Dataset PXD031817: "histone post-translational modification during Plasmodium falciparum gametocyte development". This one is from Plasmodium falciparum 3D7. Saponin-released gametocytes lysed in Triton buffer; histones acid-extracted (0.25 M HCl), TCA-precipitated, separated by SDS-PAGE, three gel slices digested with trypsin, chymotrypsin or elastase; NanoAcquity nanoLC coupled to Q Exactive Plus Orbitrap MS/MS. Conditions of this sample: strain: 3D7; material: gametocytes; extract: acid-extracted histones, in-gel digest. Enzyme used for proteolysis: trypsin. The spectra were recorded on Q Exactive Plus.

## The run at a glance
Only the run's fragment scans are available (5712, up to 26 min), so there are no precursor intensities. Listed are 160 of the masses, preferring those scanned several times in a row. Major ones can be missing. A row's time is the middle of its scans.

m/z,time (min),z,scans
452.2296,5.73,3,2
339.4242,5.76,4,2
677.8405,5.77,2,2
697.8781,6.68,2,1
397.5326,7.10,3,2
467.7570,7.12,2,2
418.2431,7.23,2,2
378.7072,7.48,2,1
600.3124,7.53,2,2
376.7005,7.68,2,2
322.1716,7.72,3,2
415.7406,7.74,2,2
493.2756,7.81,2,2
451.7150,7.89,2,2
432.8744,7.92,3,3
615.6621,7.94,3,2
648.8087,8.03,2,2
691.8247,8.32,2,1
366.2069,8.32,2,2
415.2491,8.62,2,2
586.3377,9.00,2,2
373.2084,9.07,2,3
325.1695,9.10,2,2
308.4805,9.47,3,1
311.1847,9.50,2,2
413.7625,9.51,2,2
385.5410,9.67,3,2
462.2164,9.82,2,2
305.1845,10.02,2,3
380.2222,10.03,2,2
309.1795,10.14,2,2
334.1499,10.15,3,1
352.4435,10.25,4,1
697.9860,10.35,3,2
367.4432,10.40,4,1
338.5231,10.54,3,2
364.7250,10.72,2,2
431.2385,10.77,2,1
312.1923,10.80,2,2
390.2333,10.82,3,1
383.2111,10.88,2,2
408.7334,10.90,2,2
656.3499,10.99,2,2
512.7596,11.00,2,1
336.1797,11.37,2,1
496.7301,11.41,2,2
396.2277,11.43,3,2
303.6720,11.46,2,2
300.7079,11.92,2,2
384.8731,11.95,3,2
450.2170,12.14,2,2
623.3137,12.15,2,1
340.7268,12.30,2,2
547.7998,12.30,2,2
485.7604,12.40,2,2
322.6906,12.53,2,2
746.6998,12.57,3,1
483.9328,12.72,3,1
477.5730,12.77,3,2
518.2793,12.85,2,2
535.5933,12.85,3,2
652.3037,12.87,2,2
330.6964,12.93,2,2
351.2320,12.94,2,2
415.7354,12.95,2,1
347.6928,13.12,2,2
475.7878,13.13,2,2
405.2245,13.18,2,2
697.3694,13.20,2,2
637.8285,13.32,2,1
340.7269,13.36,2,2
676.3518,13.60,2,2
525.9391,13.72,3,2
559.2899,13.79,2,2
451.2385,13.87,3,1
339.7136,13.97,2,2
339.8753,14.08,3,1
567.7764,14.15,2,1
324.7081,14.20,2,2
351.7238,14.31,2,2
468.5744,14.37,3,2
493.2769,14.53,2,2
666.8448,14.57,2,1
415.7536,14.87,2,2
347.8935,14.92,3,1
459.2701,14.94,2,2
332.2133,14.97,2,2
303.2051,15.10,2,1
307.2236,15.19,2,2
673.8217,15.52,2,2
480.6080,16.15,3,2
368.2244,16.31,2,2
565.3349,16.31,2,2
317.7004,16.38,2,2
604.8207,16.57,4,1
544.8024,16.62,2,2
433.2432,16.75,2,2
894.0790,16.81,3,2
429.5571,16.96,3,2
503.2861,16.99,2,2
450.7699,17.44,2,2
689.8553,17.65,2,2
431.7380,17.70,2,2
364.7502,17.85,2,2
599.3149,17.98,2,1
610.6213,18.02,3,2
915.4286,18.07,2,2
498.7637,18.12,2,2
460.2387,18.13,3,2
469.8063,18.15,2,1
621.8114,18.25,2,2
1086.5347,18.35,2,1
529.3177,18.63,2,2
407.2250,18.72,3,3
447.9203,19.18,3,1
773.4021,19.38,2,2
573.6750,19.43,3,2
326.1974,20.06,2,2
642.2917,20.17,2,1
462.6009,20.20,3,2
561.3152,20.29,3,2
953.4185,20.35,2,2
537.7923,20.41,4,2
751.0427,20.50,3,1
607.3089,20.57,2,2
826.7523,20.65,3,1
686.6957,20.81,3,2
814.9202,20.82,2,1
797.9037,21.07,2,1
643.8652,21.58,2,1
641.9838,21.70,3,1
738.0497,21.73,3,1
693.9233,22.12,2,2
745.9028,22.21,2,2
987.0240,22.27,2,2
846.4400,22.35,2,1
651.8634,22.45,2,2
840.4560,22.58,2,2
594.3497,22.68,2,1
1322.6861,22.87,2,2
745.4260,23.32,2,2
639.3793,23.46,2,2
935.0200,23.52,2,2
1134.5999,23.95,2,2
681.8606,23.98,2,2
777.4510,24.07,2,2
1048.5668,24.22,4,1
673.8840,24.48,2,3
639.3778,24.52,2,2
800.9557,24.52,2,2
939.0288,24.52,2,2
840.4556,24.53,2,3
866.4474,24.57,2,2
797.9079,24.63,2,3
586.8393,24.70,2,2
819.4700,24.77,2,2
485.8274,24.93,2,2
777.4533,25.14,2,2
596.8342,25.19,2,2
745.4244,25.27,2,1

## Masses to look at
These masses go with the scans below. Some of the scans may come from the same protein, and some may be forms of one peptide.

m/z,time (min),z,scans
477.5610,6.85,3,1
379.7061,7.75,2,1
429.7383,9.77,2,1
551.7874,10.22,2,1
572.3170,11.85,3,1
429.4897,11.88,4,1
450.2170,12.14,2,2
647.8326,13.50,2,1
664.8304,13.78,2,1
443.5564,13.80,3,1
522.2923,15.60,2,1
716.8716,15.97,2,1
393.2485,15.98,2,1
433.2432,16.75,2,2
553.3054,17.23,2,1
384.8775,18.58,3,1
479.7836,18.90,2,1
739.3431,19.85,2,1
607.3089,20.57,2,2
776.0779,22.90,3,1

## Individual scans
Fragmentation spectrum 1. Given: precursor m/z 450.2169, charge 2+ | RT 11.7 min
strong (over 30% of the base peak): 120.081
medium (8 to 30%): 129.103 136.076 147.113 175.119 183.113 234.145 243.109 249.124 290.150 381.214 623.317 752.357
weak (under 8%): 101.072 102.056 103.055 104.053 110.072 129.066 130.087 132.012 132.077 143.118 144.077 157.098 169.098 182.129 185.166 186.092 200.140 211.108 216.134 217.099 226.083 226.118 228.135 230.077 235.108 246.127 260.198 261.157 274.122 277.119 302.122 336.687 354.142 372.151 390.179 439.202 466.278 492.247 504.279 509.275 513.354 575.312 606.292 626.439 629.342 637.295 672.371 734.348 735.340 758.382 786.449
Assignment: FENQFSK
Confidence: confident, 99%
Annotated peaks: 120.081 = immonium F; 249.124 = a2; 623.317 = y5; 129.103 = y1-H2O; 752.357 = y6; 147.113 = y1; 243.109 = NQ internal; 381.214 = y3; 234.145 = y2; 130.087 = y1-NH3; 102.056 = immonium E; 277.119 = b2; 734.348 = y6-H2O; 606.292 = y5-NH3; 235.108 = FS internal; 390.179 = NQF internal; 101.072 = immonium Q; 492.247 = y4-NH3; 354.142 = ENQ-H2O internal; 509.275 = y4; 216.134 = y2-H2O; 372.151 = ENQ internal; 217.099 = FS-H2O internal

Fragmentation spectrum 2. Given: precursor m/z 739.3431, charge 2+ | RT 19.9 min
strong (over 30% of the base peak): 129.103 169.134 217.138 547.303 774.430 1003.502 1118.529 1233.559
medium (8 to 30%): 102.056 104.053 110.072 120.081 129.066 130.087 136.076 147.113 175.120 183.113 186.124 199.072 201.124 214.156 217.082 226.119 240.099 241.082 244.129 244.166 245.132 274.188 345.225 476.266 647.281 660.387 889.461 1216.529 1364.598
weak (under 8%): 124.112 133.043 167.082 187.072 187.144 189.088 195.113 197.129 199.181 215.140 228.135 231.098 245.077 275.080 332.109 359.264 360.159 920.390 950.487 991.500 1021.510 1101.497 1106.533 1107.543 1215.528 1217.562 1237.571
Assignment: IMDDNDNLAMAVR
Confidence: confident, 99%
Annotated peaks: 1233.559 = y11; 217.138 = a2; 547.303 = y5; 1118.529 = y10; 774.430 = y7; 1003.502 = y9; 175.120 = y1; 476.266 = y4; 889.461 = y8; 345.225 = y3; 660.387 = y6; 1364.598 = y12; 104.053 = immonium M; 245.132 = b2; 1216.529 = y11-NH3; 274.188 = y2; 360.159 = b3; 228.135 = NL internal; 1101.497 = y10-NH3

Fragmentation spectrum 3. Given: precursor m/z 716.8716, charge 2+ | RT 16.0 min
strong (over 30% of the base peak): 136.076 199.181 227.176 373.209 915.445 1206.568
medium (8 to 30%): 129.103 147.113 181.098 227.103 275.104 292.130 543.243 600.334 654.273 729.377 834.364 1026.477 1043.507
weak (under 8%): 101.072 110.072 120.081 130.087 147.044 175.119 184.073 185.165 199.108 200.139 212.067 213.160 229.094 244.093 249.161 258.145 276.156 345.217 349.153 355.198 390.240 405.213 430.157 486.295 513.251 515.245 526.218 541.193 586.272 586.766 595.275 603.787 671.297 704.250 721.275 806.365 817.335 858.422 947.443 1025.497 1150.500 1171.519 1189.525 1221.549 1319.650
Assignment: IIYQGEENIPEK
Confidence: confident, 99%
Annotated peaks: 199.181 = a2; 373.209 = y3; 915.445 = y8; 136.076 = immonium Y; 1206.568 = y10; 227.176 = b2; 292.130 = YQ internal; 1026.477 = y9-NH3; 129.103 = y1-H2O; 1043.507 = y9; 147.113 = y1; 227.103 = PE internal; 600.334 = y5; 729.377 = y6; 513.251 = y9-H2O++; 390.240 = b3; 258.145 = y2-H2O; 858.422 = y7; 1025.497 = y9-H2O; 355.198 = y3-H2O; 486.295 = y4; 276.156 = y2; 430.157 = GEEN internal; 603.787 = y10++; 199.108 = PE-CO internal; 244.093 = EN internal; 101.072 = immonium Q; 595.275 = y10-NH3++; 130.087 = y1-NH3; 947.443 = b8; 405.213 = IYQ internal; 1319.650 = y11; 349.153 = YQG internal

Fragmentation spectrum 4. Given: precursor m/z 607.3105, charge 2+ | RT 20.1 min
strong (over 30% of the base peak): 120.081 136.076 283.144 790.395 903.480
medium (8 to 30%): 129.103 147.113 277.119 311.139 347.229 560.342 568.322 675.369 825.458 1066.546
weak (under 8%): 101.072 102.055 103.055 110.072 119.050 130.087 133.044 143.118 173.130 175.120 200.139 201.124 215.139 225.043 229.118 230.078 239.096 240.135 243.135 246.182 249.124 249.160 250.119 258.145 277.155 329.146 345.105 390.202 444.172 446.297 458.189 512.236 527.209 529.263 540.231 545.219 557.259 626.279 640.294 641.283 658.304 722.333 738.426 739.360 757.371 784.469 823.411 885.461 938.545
Assignment: FYLDDNVTVK
Confidence: confident, 99%
Annotated peaks: 283.144 = a2; 120.081 = immonium F; 136.076 = immonium Y; 903.480 = y8; 790.395 = y7; 311.139 = b2; 347.229 = y3; 675.369 = y6; 1066.546 = y9; 129.103 = y1-H2O; 147.113 = y1; 560.342 = y5; 249.160 = YL-CO internal; 130.087 = y1-NH3; 246.182 = y2; 201.124 = VT internal; 444.172 = DDNV internal; 173.130 = VT-CO internal; 345.105 = DDN internal; 458.189 = LDDN internal; 885.461 = y8-H2O; 277.155 = YL internal; 446.297 = y4; 229.118 = LD internal; 230.078 = DN internal; 329.146 = DNV internal

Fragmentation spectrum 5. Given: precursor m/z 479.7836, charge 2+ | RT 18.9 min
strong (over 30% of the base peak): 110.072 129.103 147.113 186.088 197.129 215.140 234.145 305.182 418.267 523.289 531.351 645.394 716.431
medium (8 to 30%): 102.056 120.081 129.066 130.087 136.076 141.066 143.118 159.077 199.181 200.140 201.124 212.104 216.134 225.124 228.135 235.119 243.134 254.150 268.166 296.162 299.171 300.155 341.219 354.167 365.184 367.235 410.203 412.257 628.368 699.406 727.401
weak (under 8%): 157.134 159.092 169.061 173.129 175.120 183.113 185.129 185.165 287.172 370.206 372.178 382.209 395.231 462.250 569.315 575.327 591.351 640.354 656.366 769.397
Assignment: ELANLLASK
Confidence: confident, 99%
Annotated peaks: 215.140 = a2; 305.182 = y3; 716.431 = y7; 418.267 = y4; 234.145 = y2; 645.394 = y6; 531.351 = y5; 186.088 = AN internal; 129.103 = y1-H2O; 147.113 = y1; 523.289 = b5-H2O; 299.171 = LAN internal; 243.134 = b2; 130.087 = y1-NH3; 141.066 = AS-H2O internal; 410.203 = b4-H2O; 225.124 = b2-H2O; 699.406 = y7-NH3; 628.368 = y6-NH3; 159.077 = AS internal; 296.162 = b3-H2O; 228.135 = NL internal; 102.056 = a1; 216.134 = y2-H2O; 200.140 = NL-CO internal; 412.257 = LANL internal; 341.219 = NLL internal; 201.124 = y4-NH3++; 157.134 = LA-CO internal; 287.172 = y3-H2O; 185.129 = LA internal

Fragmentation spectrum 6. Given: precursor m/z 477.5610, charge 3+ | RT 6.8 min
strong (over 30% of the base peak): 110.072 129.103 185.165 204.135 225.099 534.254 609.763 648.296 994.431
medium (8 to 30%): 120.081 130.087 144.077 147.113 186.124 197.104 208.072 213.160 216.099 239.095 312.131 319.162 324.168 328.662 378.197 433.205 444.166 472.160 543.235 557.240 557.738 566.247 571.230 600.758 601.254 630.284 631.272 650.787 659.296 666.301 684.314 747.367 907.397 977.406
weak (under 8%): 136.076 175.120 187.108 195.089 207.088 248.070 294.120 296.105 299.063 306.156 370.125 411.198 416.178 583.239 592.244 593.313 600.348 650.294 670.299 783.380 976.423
Assignment: LVSHSC(cam)VNTNDGK
Confidence: confident, 99%
Annotated peaks: 185.165 = a2; 225.099 = SH internal; 204.135 = y2; 110.072 = immonium H; 129.103 = y1-H2O; 648.296 = y6; 534.254 = y5; 994.431 = y9; 609.763 = y11++; 684.314 = b6; 319.162 = y3; 601.254 = y11-NH3++; 566.247 = y10++; 433.205 = y4; 213.160 = b2; 631.272 = y6-NH3; 659.296 = y12++; 977.406 = y9-NH3; 312.131 = SHS internal; 147.113 = y1; 130.087 = y1-NH3; 186.124 = y2-H2O; 600.758 = y11-H2O++; 650.787 = y12-NH3++; 907.397 = y8; 557.738 = y10-NH3++; 557.240 = y10-H2O++; 197.104 = SH-CO internal; 630.284 = y6-H2O; 666.301 = b6-H2O; 472.160 = SHSC(cam) internal; 324.168 = VSH internal; 747.367 = y7; 216.099 = NT internal; 650.294 = y12-H2O++; 783.380 = b7; 294.120 = SHS-H2O internal; 976.423 = y9-H2O; 306.156 = VSH-H2O internal; 207.088 = SH-H2O internal; 416.178 = y4-NH3; 187.108 = y2-NH3; 411.198 = VSHS internal; 248.070 = SC(cam) internal

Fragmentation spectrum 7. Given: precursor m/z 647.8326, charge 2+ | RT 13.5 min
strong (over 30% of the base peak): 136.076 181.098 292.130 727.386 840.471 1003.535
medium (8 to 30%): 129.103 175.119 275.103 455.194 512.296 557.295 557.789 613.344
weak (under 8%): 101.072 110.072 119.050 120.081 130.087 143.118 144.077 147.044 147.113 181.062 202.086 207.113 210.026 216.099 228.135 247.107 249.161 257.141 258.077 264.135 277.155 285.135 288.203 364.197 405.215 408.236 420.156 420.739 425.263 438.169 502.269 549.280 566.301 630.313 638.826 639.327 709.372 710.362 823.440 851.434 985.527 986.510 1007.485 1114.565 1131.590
Assignment: YQYLNTSHIR
Confidence: confident, 99%
Annotated peaks: 136.076 = immonium Y; 1003.535 = y8; 292.130 = b2; 840.471 = y7; 727.386 = y6; 275.103 = b2-NH3; 613.344 = y5; 455.194 = b3; 175.119 = y1; 512.296 = y4; 557.789 = y9-NH3++; 557.295 = y9-H2O++; 110.072 = immonium H; 986.510 = y8-NH3; 264.135 = a2; 249.161 = YL-CO internal; 502.269 = y8++; 1114.565 = y9-NH3; 288.203 = y2; 710.362 = y6-NH3; 425.263 = y3; 1131.590 = y9; 823.440 = y7-NH3; 985.527 = y8-H2O; 277.155 = YL internal; 639.327 = precursor-H2O++ isotope; 566.301 = y9++; 420.739 = y7++; 438.169 = b3-NH3; 228.135 = LN internal; 216.099 = NT internal; 405.215 = QYL internal; 638.826 = precursor-H2O++; 364.197 = y6++; 408.236 = y3-NH3; 101.072 = immonium Q; 709.372 = y6-H2O

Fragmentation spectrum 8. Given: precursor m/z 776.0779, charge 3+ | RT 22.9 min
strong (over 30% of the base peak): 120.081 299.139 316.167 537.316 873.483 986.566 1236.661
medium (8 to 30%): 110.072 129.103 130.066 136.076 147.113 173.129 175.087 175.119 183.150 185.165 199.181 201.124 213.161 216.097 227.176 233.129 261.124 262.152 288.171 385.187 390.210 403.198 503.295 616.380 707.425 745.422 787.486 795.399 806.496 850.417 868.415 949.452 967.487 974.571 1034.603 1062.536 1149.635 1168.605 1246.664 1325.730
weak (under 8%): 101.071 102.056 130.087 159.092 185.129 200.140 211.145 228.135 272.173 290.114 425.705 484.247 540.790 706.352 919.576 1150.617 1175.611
Assignment: HDIVTSASGVIALLNEEETSLK
Confidence: probable, 90%
Annotated peaks: 949.452 = y8; 967.487 = b10; 129.103 = y1-H2O; 868.415 = b9; 1062.536 = y9; 110.072 = immonium H; 147.113 = y1; 233.129 = b4++; 850.417 = b9-H2O; 1246.664 = y11; 484.247 = b10++; 425.705 = b9-H2O++; 1175.611 = y10; 102.056 = immonium E; 540.790 = b11++; 130.087 = y1-NH3

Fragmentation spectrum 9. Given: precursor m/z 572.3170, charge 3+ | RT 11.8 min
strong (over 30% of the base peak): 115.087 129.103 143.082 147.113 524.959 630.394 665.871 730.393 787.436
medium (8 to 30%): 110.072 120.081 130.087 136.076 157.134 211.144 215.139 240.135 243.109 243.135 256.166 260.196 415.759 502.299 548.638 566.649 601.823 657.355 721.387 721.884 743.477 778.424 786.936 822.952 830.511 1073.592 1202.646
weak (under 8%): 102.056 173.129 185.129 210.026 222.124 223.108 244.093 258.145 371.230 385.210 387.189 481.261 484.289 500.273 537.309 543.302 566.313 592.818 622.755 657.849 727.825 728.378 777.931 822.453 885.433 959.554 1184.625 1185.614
Assignment: AALEKENESLKNQLK
Confidence: confident, 99%
Annotated peaks: 129.103 = y1-H2O; 115.087 = a2; 730.393 = y12++; 143.082 = b2; 665.871 = y11++; 147.113 = y1; 787.436 = y13++ isotope; 630.394 = y5; 524.959 = y13+++; 786.936 = y13++; 502.299 = y4; 548.638 = y14+++; 130.087 = y1-NH3; 240.135 = EK-H2O internal; 601.823 = y10++; 830.511 = y7; 721.884 = y12-NH3++; 157.134 = AL-CO internal; 721.387 = y12-H2O++; 256.166 = b3; 657.355 = y11-NH3++; 215.139 = LE-CO internal; 743.477 = y6; 822.952 = y14++ isotope; 243.135 = LE internal; 260.196 = y2; 778.424 = y13-NH3++; 1202.646 = y10; 415.759 = y7++; 243.109 = NQ internal; 1073.592 = y9; 566.649 = precursor-H2O+++ isotope; 592.818 = y10-H2O++; 185.129 = AL internal; 102.056 = immonium E; 822.453 = y14++; 728.378 = b13++; 885.433 = b8; 566.313 = precursor-H2O+++; 484.289 = y4-H2O; 387.189 = EKE internal; 385.210 = b4; 258.145 = EK internal; 777.931 = y13-H2O++; 1185.614 = y10-NH3; 959.554 = y8; 371.230 = y3-NH3; 1184.625 = y10-H2O; 500.273 = LEKE internal; 244.093 = EN internal

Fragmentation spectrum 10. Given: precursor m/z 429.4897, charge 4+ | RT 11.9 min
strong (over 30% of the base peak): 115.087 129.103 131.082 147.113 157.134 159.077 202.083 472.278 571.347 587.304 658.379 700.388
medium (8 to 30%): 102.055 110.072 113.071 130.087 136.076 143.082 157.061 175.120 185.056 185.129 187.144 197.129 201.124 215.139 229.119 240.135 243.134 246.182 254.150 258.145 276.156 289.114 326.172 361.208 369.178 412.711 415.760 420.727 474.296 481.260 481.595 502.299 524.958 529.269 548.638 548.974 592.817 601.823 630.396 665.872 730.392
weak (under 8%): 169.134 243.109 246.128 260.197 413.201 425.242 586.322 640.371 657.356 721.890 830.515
Same neutral mass as scan 9, at another charge and at about the same time. Recurring here: that scan's y5, y7, y7++, y10++, y11++, y12++, y13+++ and y14+++.
Assignment: AALEKENESLKNQLK
Confidence: confident, 99%
Annotated peaks: 129.103 = y1-H2O; 115.087 = a2; 147.113 = y1; 665.872 = y11++; 130.087 = y1-NH3; 524.958 = y13+++; 143.082 = b2; 730.392 = y12++; 630.396 = y5; 502.299 = y4; 601.823 = y10++; 548.974 = y14+++ isotope; 548.638 = y14+++; 102.055 = immonium E; 415.760 = y7++; 592.817 = y10-H2O++; 830.515 = y7; 260.197 = y2; 657.356 = y11-NH3++

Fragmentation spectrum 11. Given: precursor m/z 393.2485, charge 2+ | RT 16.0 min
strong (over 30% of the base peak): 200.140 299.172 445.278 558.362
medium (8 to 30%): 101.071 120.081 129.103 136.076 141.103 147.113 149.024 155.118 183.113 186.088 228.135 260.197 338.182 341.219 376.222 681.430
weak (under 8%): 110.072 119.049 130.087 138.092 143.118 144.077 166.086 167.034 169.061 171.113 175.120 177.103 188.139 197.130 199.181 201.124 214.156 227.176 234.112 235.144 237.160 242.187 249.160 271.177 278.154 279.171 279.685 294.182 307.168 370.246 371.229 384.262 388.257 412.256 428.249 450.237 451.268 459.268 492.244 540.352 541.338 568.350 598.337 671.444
Assignment: NILGQIK
Confidence: probable, 95%
Annotated peaks: 200.140 = a2; 558.362 = y5; 445.278 = y4; 299.172 = LGQ internal; 260.197 = y2; 228.135 = b2; 147.113 = y1; 129.103 = y1-H2O; 101.071 = immonium Q; 186.088 = GQ internal; 341.219 = b3; 130.087 = y1-NH3; 412.256 = ILGQ internal; 371.229 = y3-NH3; 171.113 = LG internal; 143.118 = LG-CO internal; 242.187 = y2-H2O; 199.181 = IL-CO internal; 370.246 = y3-H2O; 671.444 = y6; 388.257 = y3; 428.249 = y4-NH3; 279.685 = y5++; 541.338 = y5-NH3; 227.176 = IL internal

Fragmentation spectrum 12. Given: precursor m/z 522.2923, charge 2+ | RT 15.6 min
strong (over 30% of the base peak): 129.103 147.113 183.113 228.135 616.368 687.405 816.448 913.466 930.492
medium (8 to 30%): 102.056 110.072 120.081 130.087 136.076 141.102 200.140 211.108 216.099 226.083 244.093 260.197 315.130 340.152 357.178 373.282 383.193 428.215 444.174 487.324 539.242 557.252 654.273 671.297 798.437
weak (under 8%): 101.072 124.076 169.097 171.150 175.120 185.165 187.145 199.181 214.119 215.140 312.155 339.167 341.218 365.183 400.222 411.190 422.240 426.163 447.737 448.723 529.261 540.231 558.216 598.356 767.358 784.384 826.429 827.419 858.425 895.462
Assignment: INEAENLIK
Confidence: confident, 99%
Annotated peaks: 930.492 = y8; 816.448 = y7; 687.405 = y6; 228.135 = b2; 147.113 = y1; 616.368 = y5; 913.466 = y8-NH3; 129.103 = y1-H2O; 244.093 = NE internal; 211.108 = b2-NH3; 130.087 = y1-NH3; 487.324 = y4; 260.197 = y2; 357.178 = b3; 200.140 = a2; 315.130 = NEA internal; 557.252 = b5; 671.297 = b6; 428.215 = b4; 798.437 = y7-H2O; 340.152 = b3-NH3; 226.083 = NE-H2O internal; 654.273 = b6-NH3; 216.099 = NE-CO internal; 373.282 = y3; 102.056 = immonium E; 539.242 = b5-H2O; 444.174 = NEAE internal; 598.356 = y5-H2O; 540.231 = b5-NH3; 767.358 = b7-NH3; 784.384 = b7; 341.218 = NLI internal; 411.190 = b4-NH3; 529.261 = a5; 400.222 = a4; 339.167 = b3-H2O

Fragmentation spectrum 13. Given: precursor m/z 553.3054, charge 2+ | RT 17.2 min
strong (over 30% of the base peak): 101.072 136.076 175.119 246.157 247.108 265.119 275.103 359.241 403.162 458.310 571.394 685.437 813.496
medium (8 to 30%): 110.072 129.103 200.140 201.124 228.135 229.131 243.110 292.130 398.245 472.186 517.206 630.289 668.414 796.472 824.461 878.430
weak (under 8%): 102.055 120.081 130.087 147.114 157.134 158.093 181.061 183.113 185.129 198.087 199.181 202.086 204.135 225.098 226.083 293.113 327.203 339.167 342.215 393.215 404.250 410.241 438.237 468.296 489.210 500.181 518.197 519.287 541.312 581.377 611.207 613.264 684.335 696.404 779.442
Assignment: EYQNLVIAR
Confidence: confident, 99%
Annotated peaks: 685.437 = y6; 458.310 = y4; 359.241 = y3; 265.119 = a2; 136.076 = immonium Y; 813.496 = y7; 571.394 = y5; 246.157 = y2; 403.162 = b3-H2O; 101.072 = immonium Q; 175.119 = y1; 275.103 = b2-H2O; 796.472 = y7-NH3; 200.140 = NL-CO internal; 630.289 = b5-H2O; 517.206 = b4-H2O; 243.110 = QN internal; 292.130 = YQ internal; 668.414 = y6-NH3; 228.135 = NL internal; 229.131 = y2-NH3; 293.113 = b2; 185.129 = IA internal; 102.055 = a1; 327.203 = NLV internal; 158.093 = y1-NH3; 157.134 = IA-CO internal; 342.215 = y3-NH3

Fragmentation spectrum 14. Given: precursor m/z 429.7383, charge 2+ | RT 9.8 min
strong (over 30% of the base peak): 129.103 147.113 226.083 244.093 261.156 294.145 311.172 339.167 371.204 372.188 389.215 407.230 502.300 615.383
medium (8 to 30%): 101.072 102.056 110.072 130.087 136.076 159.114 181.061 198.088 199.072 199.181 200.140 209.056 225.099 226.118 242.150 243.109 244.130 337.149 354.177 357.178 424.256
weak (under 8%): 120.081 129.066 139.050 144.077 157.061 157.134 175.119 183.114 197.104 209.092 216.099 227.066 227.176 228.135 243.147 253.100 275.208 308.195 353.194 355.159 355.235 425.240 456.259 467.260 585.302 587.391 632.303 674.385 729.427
Assignment: ENLIQNK
Confidence: probable, 95%
Annotated peaks: 372.188 = y3-NH3; 129.103 = y1-H2O; 502.300 = y4; 261.156 = y2; 371.204 = y3-H2O; 389.215 = y3; 226.083 = b2-H2O; 339.167 = b3-H2O; 615.383 = y5; 147.113 = y1; 244.093 = b2; 130.087 = y1-NH3; 102.056 = a1; 200.140 = NL-CO internal; 199.181 = LI-CO internal; 243.109 = QN internal; 242.150 = IQ internal; 244.130 = y2-NH3; 357.178 = b3; 101.072 = immonium Q; 216.099 = a2; 228.135 = NL internal; 243.147 = y2-H2O; 729.427 = y6; 227.066 = b2-NH3; 227.176 = LI internal; 355.235 = LIQ internal; 308.195 = y5++

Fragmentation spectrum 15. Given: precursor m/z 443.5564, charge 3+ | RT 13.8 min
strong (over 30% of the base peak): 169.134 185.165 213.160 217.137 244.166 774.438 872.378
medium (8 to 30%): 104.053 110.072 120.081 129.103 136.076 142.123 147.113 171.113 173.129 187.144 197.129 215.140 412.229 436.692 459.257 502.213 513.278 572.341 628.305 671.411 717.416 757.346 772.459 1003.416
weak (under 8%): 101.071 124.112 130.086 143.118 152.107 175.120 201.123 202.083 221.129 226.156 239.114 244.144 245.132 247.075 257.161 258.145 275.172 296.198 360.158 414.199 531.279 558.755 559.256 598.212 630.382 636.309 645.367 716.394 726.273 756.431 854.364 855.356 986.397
Assignment: LVLMDEDTHQK
Confidence: confident, 99%
Annotated peaks: 185.165 = a2; 872.378 = y7; 217.137 = LM-CO internal; 213.160 = b2; 1003.416 = y8; 129.103 = y1-H2O; 513.278 = y4; 104.053 = immonium M; 757.346 = y6; 147.113 = y1; 110.072 = immonium H; 502.213 = y8++; 412.229 = y3; 628.305 = y5; 436.692 = y7++; 258.145 = y2-NH3; 559.256 = y9++ isotope; 245.132 = LM internal; 130.086 = y1-NH3; 275.172 = y2; 558.755 = y9++; 854.364 = y7-H2O; 855.356 = y7-NH3; 986.397 = y8-NH3; 247.075 = MD internal; 360.158 = LMD internal; 239.114 = TH internal; 101.071 = immonium Q; 257.161 = y2-H2O

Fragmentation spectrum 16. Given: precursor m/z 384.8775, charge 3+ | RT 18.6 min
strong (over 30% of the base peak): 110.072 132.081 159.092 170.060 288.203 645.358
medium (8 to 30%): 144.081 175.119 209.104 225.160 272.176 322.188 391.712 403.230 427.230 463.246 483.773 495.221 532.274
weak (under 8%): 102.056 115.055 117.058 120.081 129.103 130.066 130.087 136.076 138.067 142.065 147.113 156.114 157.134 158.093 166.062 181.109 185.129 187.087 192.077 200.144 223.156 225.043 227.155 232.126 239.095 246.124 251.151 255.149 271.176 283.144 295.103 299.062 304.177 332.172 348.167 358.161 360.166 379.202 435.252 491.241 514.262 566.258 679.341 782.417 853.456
Assignment: WIAHIEDLR
Confidence: confident, 99%
Annotated peaks: 288.203 = y2; 159.092 = immonium W; 110.072 = immonium H; 645.358 = y5; 532.274 = y4; 391.712 = y6++; 209.104 = AH internal; 322.188 = IAH internal; 175.119 = y1; 427.230 = y7++; 403.230 = y3; 272.176 = a2; 495.221 = HIED internal; 483.773 = y8++; 782.417 = y6; 379.202 = precursor-NH3+++; 223.156 = HI-CO internal; 251.151 = HI internal; 181.109 = AH-CO internal; 514.262 = y4-H2O; 271.176 = y2-NH3; 158.093 = y1-NH3; 853.456 = y7; 157.134 = IA-CO internal; 102.056 = immonium E; 185.129 = IA internal; 358.161 = IED internal

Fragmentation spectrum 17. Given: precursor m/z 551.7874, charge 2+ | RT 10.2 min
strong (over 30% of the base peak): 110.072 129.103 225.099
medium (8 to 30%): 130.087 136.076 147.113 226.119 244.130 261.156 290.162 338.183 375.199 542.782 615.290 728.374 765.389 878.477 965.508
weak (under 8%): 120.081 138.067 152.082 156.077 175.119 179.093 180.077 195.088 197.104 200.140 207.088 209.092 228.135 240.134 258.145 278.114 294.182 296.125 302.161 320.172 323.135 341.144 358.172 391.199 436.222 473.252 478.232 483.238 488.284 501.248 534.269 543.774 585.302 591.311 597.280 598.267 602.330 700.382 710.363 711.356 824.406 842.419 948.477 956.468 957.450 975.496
Assignment: HSIYNLNNK
Confidence: confident, 99%
Annotated peaks: 110.072 = immonium H; 225.099 = b2; 129.103 = y1-H2O; 542.782 = precursor-H2O++; 965.508 = y8; 615.290 = b5; 261.156 = y2; 878.477 = y7; 147.113 = y1; 375.199 = y3; 765.389 = y6; 338.183 = b3; 728.374 = b6; 130.087 = y1-NH3; 244.130 = y2-NH3; 136.076 = immonium Y; 197.104 = a2; 501.248 = b4; 602.330 = y5; 710.363 = b6-H2O; 391.199 = IYN internal; 278.114 = YN internal; 597.280 = b5-H2O; 842.419 = b7; 488.284 = y4; 207.088 = b2-H2O; 824.406 = b7-H2O; 700.382 = a6; 228.135 = NL internal; 358.172 = y3-NH3; 948.477 = y8-NH3; 320.172 = b3-H2O; 598.267 = b5-NH3; 585.302 = y5-NH3; 478.232 = SIYN internal; 483.238 = b4-H2O; 200.140 = NL-CO internal; 956.468 = b8; 473.252 = a4

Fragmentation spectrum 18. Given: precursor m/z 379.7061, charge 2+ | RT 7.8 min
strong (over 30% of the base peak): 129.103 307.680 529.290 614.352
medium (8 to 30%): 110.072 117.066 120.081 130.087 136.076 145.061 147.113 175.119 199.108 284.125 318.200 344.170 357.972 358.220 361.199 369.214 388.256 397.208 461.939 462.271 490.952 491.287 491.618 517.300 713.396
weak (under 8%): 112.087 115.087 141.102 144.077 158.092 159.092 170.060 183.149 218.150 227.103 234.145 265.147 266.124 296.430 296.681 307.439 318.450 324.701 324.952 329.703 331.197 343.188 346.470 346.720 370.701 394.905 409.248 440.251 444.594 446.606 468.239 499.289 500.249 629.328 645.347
Assignment: GSPEGLAK
Confidence: probable, 85%
Annotated peaks: 129.103 = y1-H2O; 307.680 = y6++; 614.352 = y6; 147.113 = y1; 517.300 = y5; 388.256 = y4; 117.066 = a2; 145.061 = b2; 130.087 = y1-NH3; 284.125 = PEG internal; 397.208 = PEGL internal; 218.150 = y2; 499.289 = y5-H2O; 370.701 = precursor-H2O++

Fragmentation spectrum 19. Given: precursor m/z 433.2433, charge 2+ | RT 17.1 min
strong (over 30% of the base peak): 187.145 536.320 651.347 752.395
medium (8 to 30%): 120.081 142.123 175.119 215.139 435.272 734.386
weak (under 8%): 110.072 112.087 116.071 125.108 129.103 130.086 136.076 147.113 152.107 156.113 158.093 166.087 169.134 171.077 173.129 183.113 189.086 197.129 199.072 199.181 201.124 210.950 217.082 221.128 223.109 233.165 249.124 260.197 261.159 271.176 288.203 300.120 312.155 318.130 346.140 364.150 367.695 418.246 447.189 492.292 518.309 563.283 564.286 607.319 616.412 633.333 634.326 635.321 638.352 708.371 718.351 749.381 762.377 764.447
Assignment: ITDTFLR
Confidence: confident, 98%
Annotated peaks: 752.395 = y6; 651.347 = y5; 536.320 = y4; 187.145 = a2; 175.119 = y1; 215.139 = b2; 120.081 = immonium F; 435.272 = y3; 734.386 = y6-H2O; 271.176 = y2-NH3; 288.203 = y2; 633.333 = y5-H2O; 217.082 = TD internal; 346.140 = DTF-H2O internal; 418.246 = y3-NH3; 634.326 = y5-NH3; 158.093 = y1-NH3; 197.129 = b2-H2O; 364.150 = DTF internal; 249.124 = TF internal; 189.086 = TD-CO internal; 300.120 = TDT-H2O internal; 233.165 = FL-CO internal; 367.695 = y6-H2O++; 261.159 = FL internal; 318.130 = TDT internal; 221.128 = TF-CO internal; 518.309 = y4-H2O; 112.087 = immonium R-NH3; 199.072 = TD-H2O internal; 312.155 = b3-H2O

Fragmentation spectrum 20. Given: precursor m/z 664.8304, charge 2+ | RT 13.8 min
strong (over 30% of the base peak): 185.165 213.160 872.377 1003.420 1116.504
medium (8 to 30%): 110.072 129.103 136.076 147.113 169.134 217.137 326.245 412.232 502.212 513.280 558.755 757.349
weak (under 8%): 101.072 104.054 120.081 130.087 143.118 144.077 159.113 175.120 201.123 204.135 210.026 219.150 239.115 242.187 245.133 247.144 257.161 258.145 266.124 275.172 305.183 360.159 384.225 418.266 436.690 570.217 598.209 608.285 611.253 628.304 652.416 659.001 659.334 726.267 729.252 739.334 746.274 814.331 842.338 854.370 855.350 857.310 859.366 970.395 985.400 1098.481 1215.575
Same neutral mass as scan 15, at another charge and at about the same time. Shared peaks include scan 15's y4, y5, y6, y7, y7++, y8, y8++ and y9++.
Assignment: LVLMDEDTHQK
Confidence: confident, 99%
Annotated peaks: 185.165 = a2; 213.160 = b2; 1116.504 = y9; 1003.420 = y8; 872.377 = y7; 513.280 = y4; 326.245 = b3; 110.072 = immonium H; 217.137 = LM-CO internal; 129.103 = y1-H2O; 558.755 = y9++; 757.349 = y6; 412.232 = y3; 502.212 = y8++; 147.113 = y1; 628.304 = y5; 130.087 = y1-NH3; 245.133 = LM internal; 258.145 = y2-NH3; 257.161 = y2-H2O; 275.172 = y2; 266.124 = HQ internal; 360.159 = LMD internal; 985.400 = y8-H2O; 739.334 = y6-H2O; 239.115 = TH internal; 608.285 = y10++; 854.370 = y7-H2O; 1215.575 = y10; 855.350 = y7-NH3; 104.054 = immonium M; 101.072 = immonium Q; 436.690 = y7++

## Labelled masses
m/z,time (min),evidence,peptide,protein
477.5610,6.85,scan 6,LVSHSC(cam)VNTNDGK,"ATP synthase F0 subunit d-like protein, putative (O77349)"
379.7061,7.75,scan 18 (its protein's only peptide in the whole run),GSPEGLAK,CST complex subunit STN1 (Q8II42) (rests on one peptide)
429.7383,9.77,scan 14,ENLIQNK,"26S proteasome regulatory subunit RPN2, putative (Q8IKH3)"
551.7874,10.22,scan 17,HSIYNLNNK,"ATP synthase F0 subunit d-like protein, putative (O77349)"
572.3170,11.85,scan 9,AALEKENESLKNQLK,"Vesicle-associated membrane protein, putative (Q8IL71)"
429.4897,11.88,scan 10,AALEKENESLKNQLK,"Vesicle-associated membrane protein, putative (Q8IL71)"
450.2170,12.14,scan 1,FENQFSK,"26S proteasome regulatory subunit RPN2, putative (Q8IKH3)"
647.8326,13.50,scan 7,YQYLNTSHIR,"ATP synthase F0 subunit d-like protein, putative (O77349)"
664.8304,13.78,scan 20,LVLMDEDTHQK,"ATP synthase F0 subunit d-like protein, putative (O77349)"
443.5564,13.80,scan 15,LVLMDEDTHQK,"ATP synthase F0 subunit d-like protein, putative (O77349)"
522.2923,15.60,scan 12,INEAENLIK,"ATP synthase F0 subunit d-like protein, putative (O77349)"
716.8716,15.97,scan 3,IIYQGEENIPEK,"ATP synthase-associated protein, putative (Q8I267)"
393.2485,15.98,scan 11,NILGQIK,"26S proteasome regulatory subunit RPN2, putative (Q8IKH3)"
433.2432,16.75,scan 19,ITDTFLR,"ATP synthase F0 subunit d-like protein, putative (O77349)"
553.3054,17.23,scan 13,EYQNLVIAR,"ATP synthase F0 subunit d-like protein, putative (O77349)"
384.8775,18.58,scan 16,WIAHIEDLR,"ATP synthase F0 subunit d-like protein, putative (O77349)"
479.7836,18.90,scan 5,ELANLLASK,"26S proteasome regulatory subunit RPN2, putative (Q8IKH3)"
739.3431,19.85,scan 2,IMDDNDNLAMAVR,"ATP synthase-associated protein, putative (Q8I267)"
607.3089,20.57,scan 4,FYLDDNVTVK,"ATP synthase-associated protein, putative (Q8I267)"
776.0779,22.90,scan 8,HDIVTSASGVIALLNEEETSLK,"26S proteasome regulatory subunit RPN2, putative (Q8IKH3)"

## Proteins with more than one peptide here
- Scans 1, 5, 8, 11 and 14: 5 peptides of 26S proteasome regulatory subunit RPN2, putative (PF3D7_1466300, Q8IKH3). These scans cover residues 3-31, 69-77 and 321-334 of its 1172 residues.
- Scans 2, 3 and 4: 3 peptides of ATP synthase-associated protein, putative (PF3D7_0107400, Q8I267). These scans cover residues 87-96, 101-112 and 121-133 of its 153 residues.
- Scans 6, 7, 12, 13, 15, 16, 17, 19 and 20: 8 peptides of ATP synthase F0 subunit d-like protein, putative (PF3D7_0311800, O77349). These scans cover residues 47-55, 170-178, 257-275, 314-322, 358-370, 468-474 and 569-579 of its 609 residues.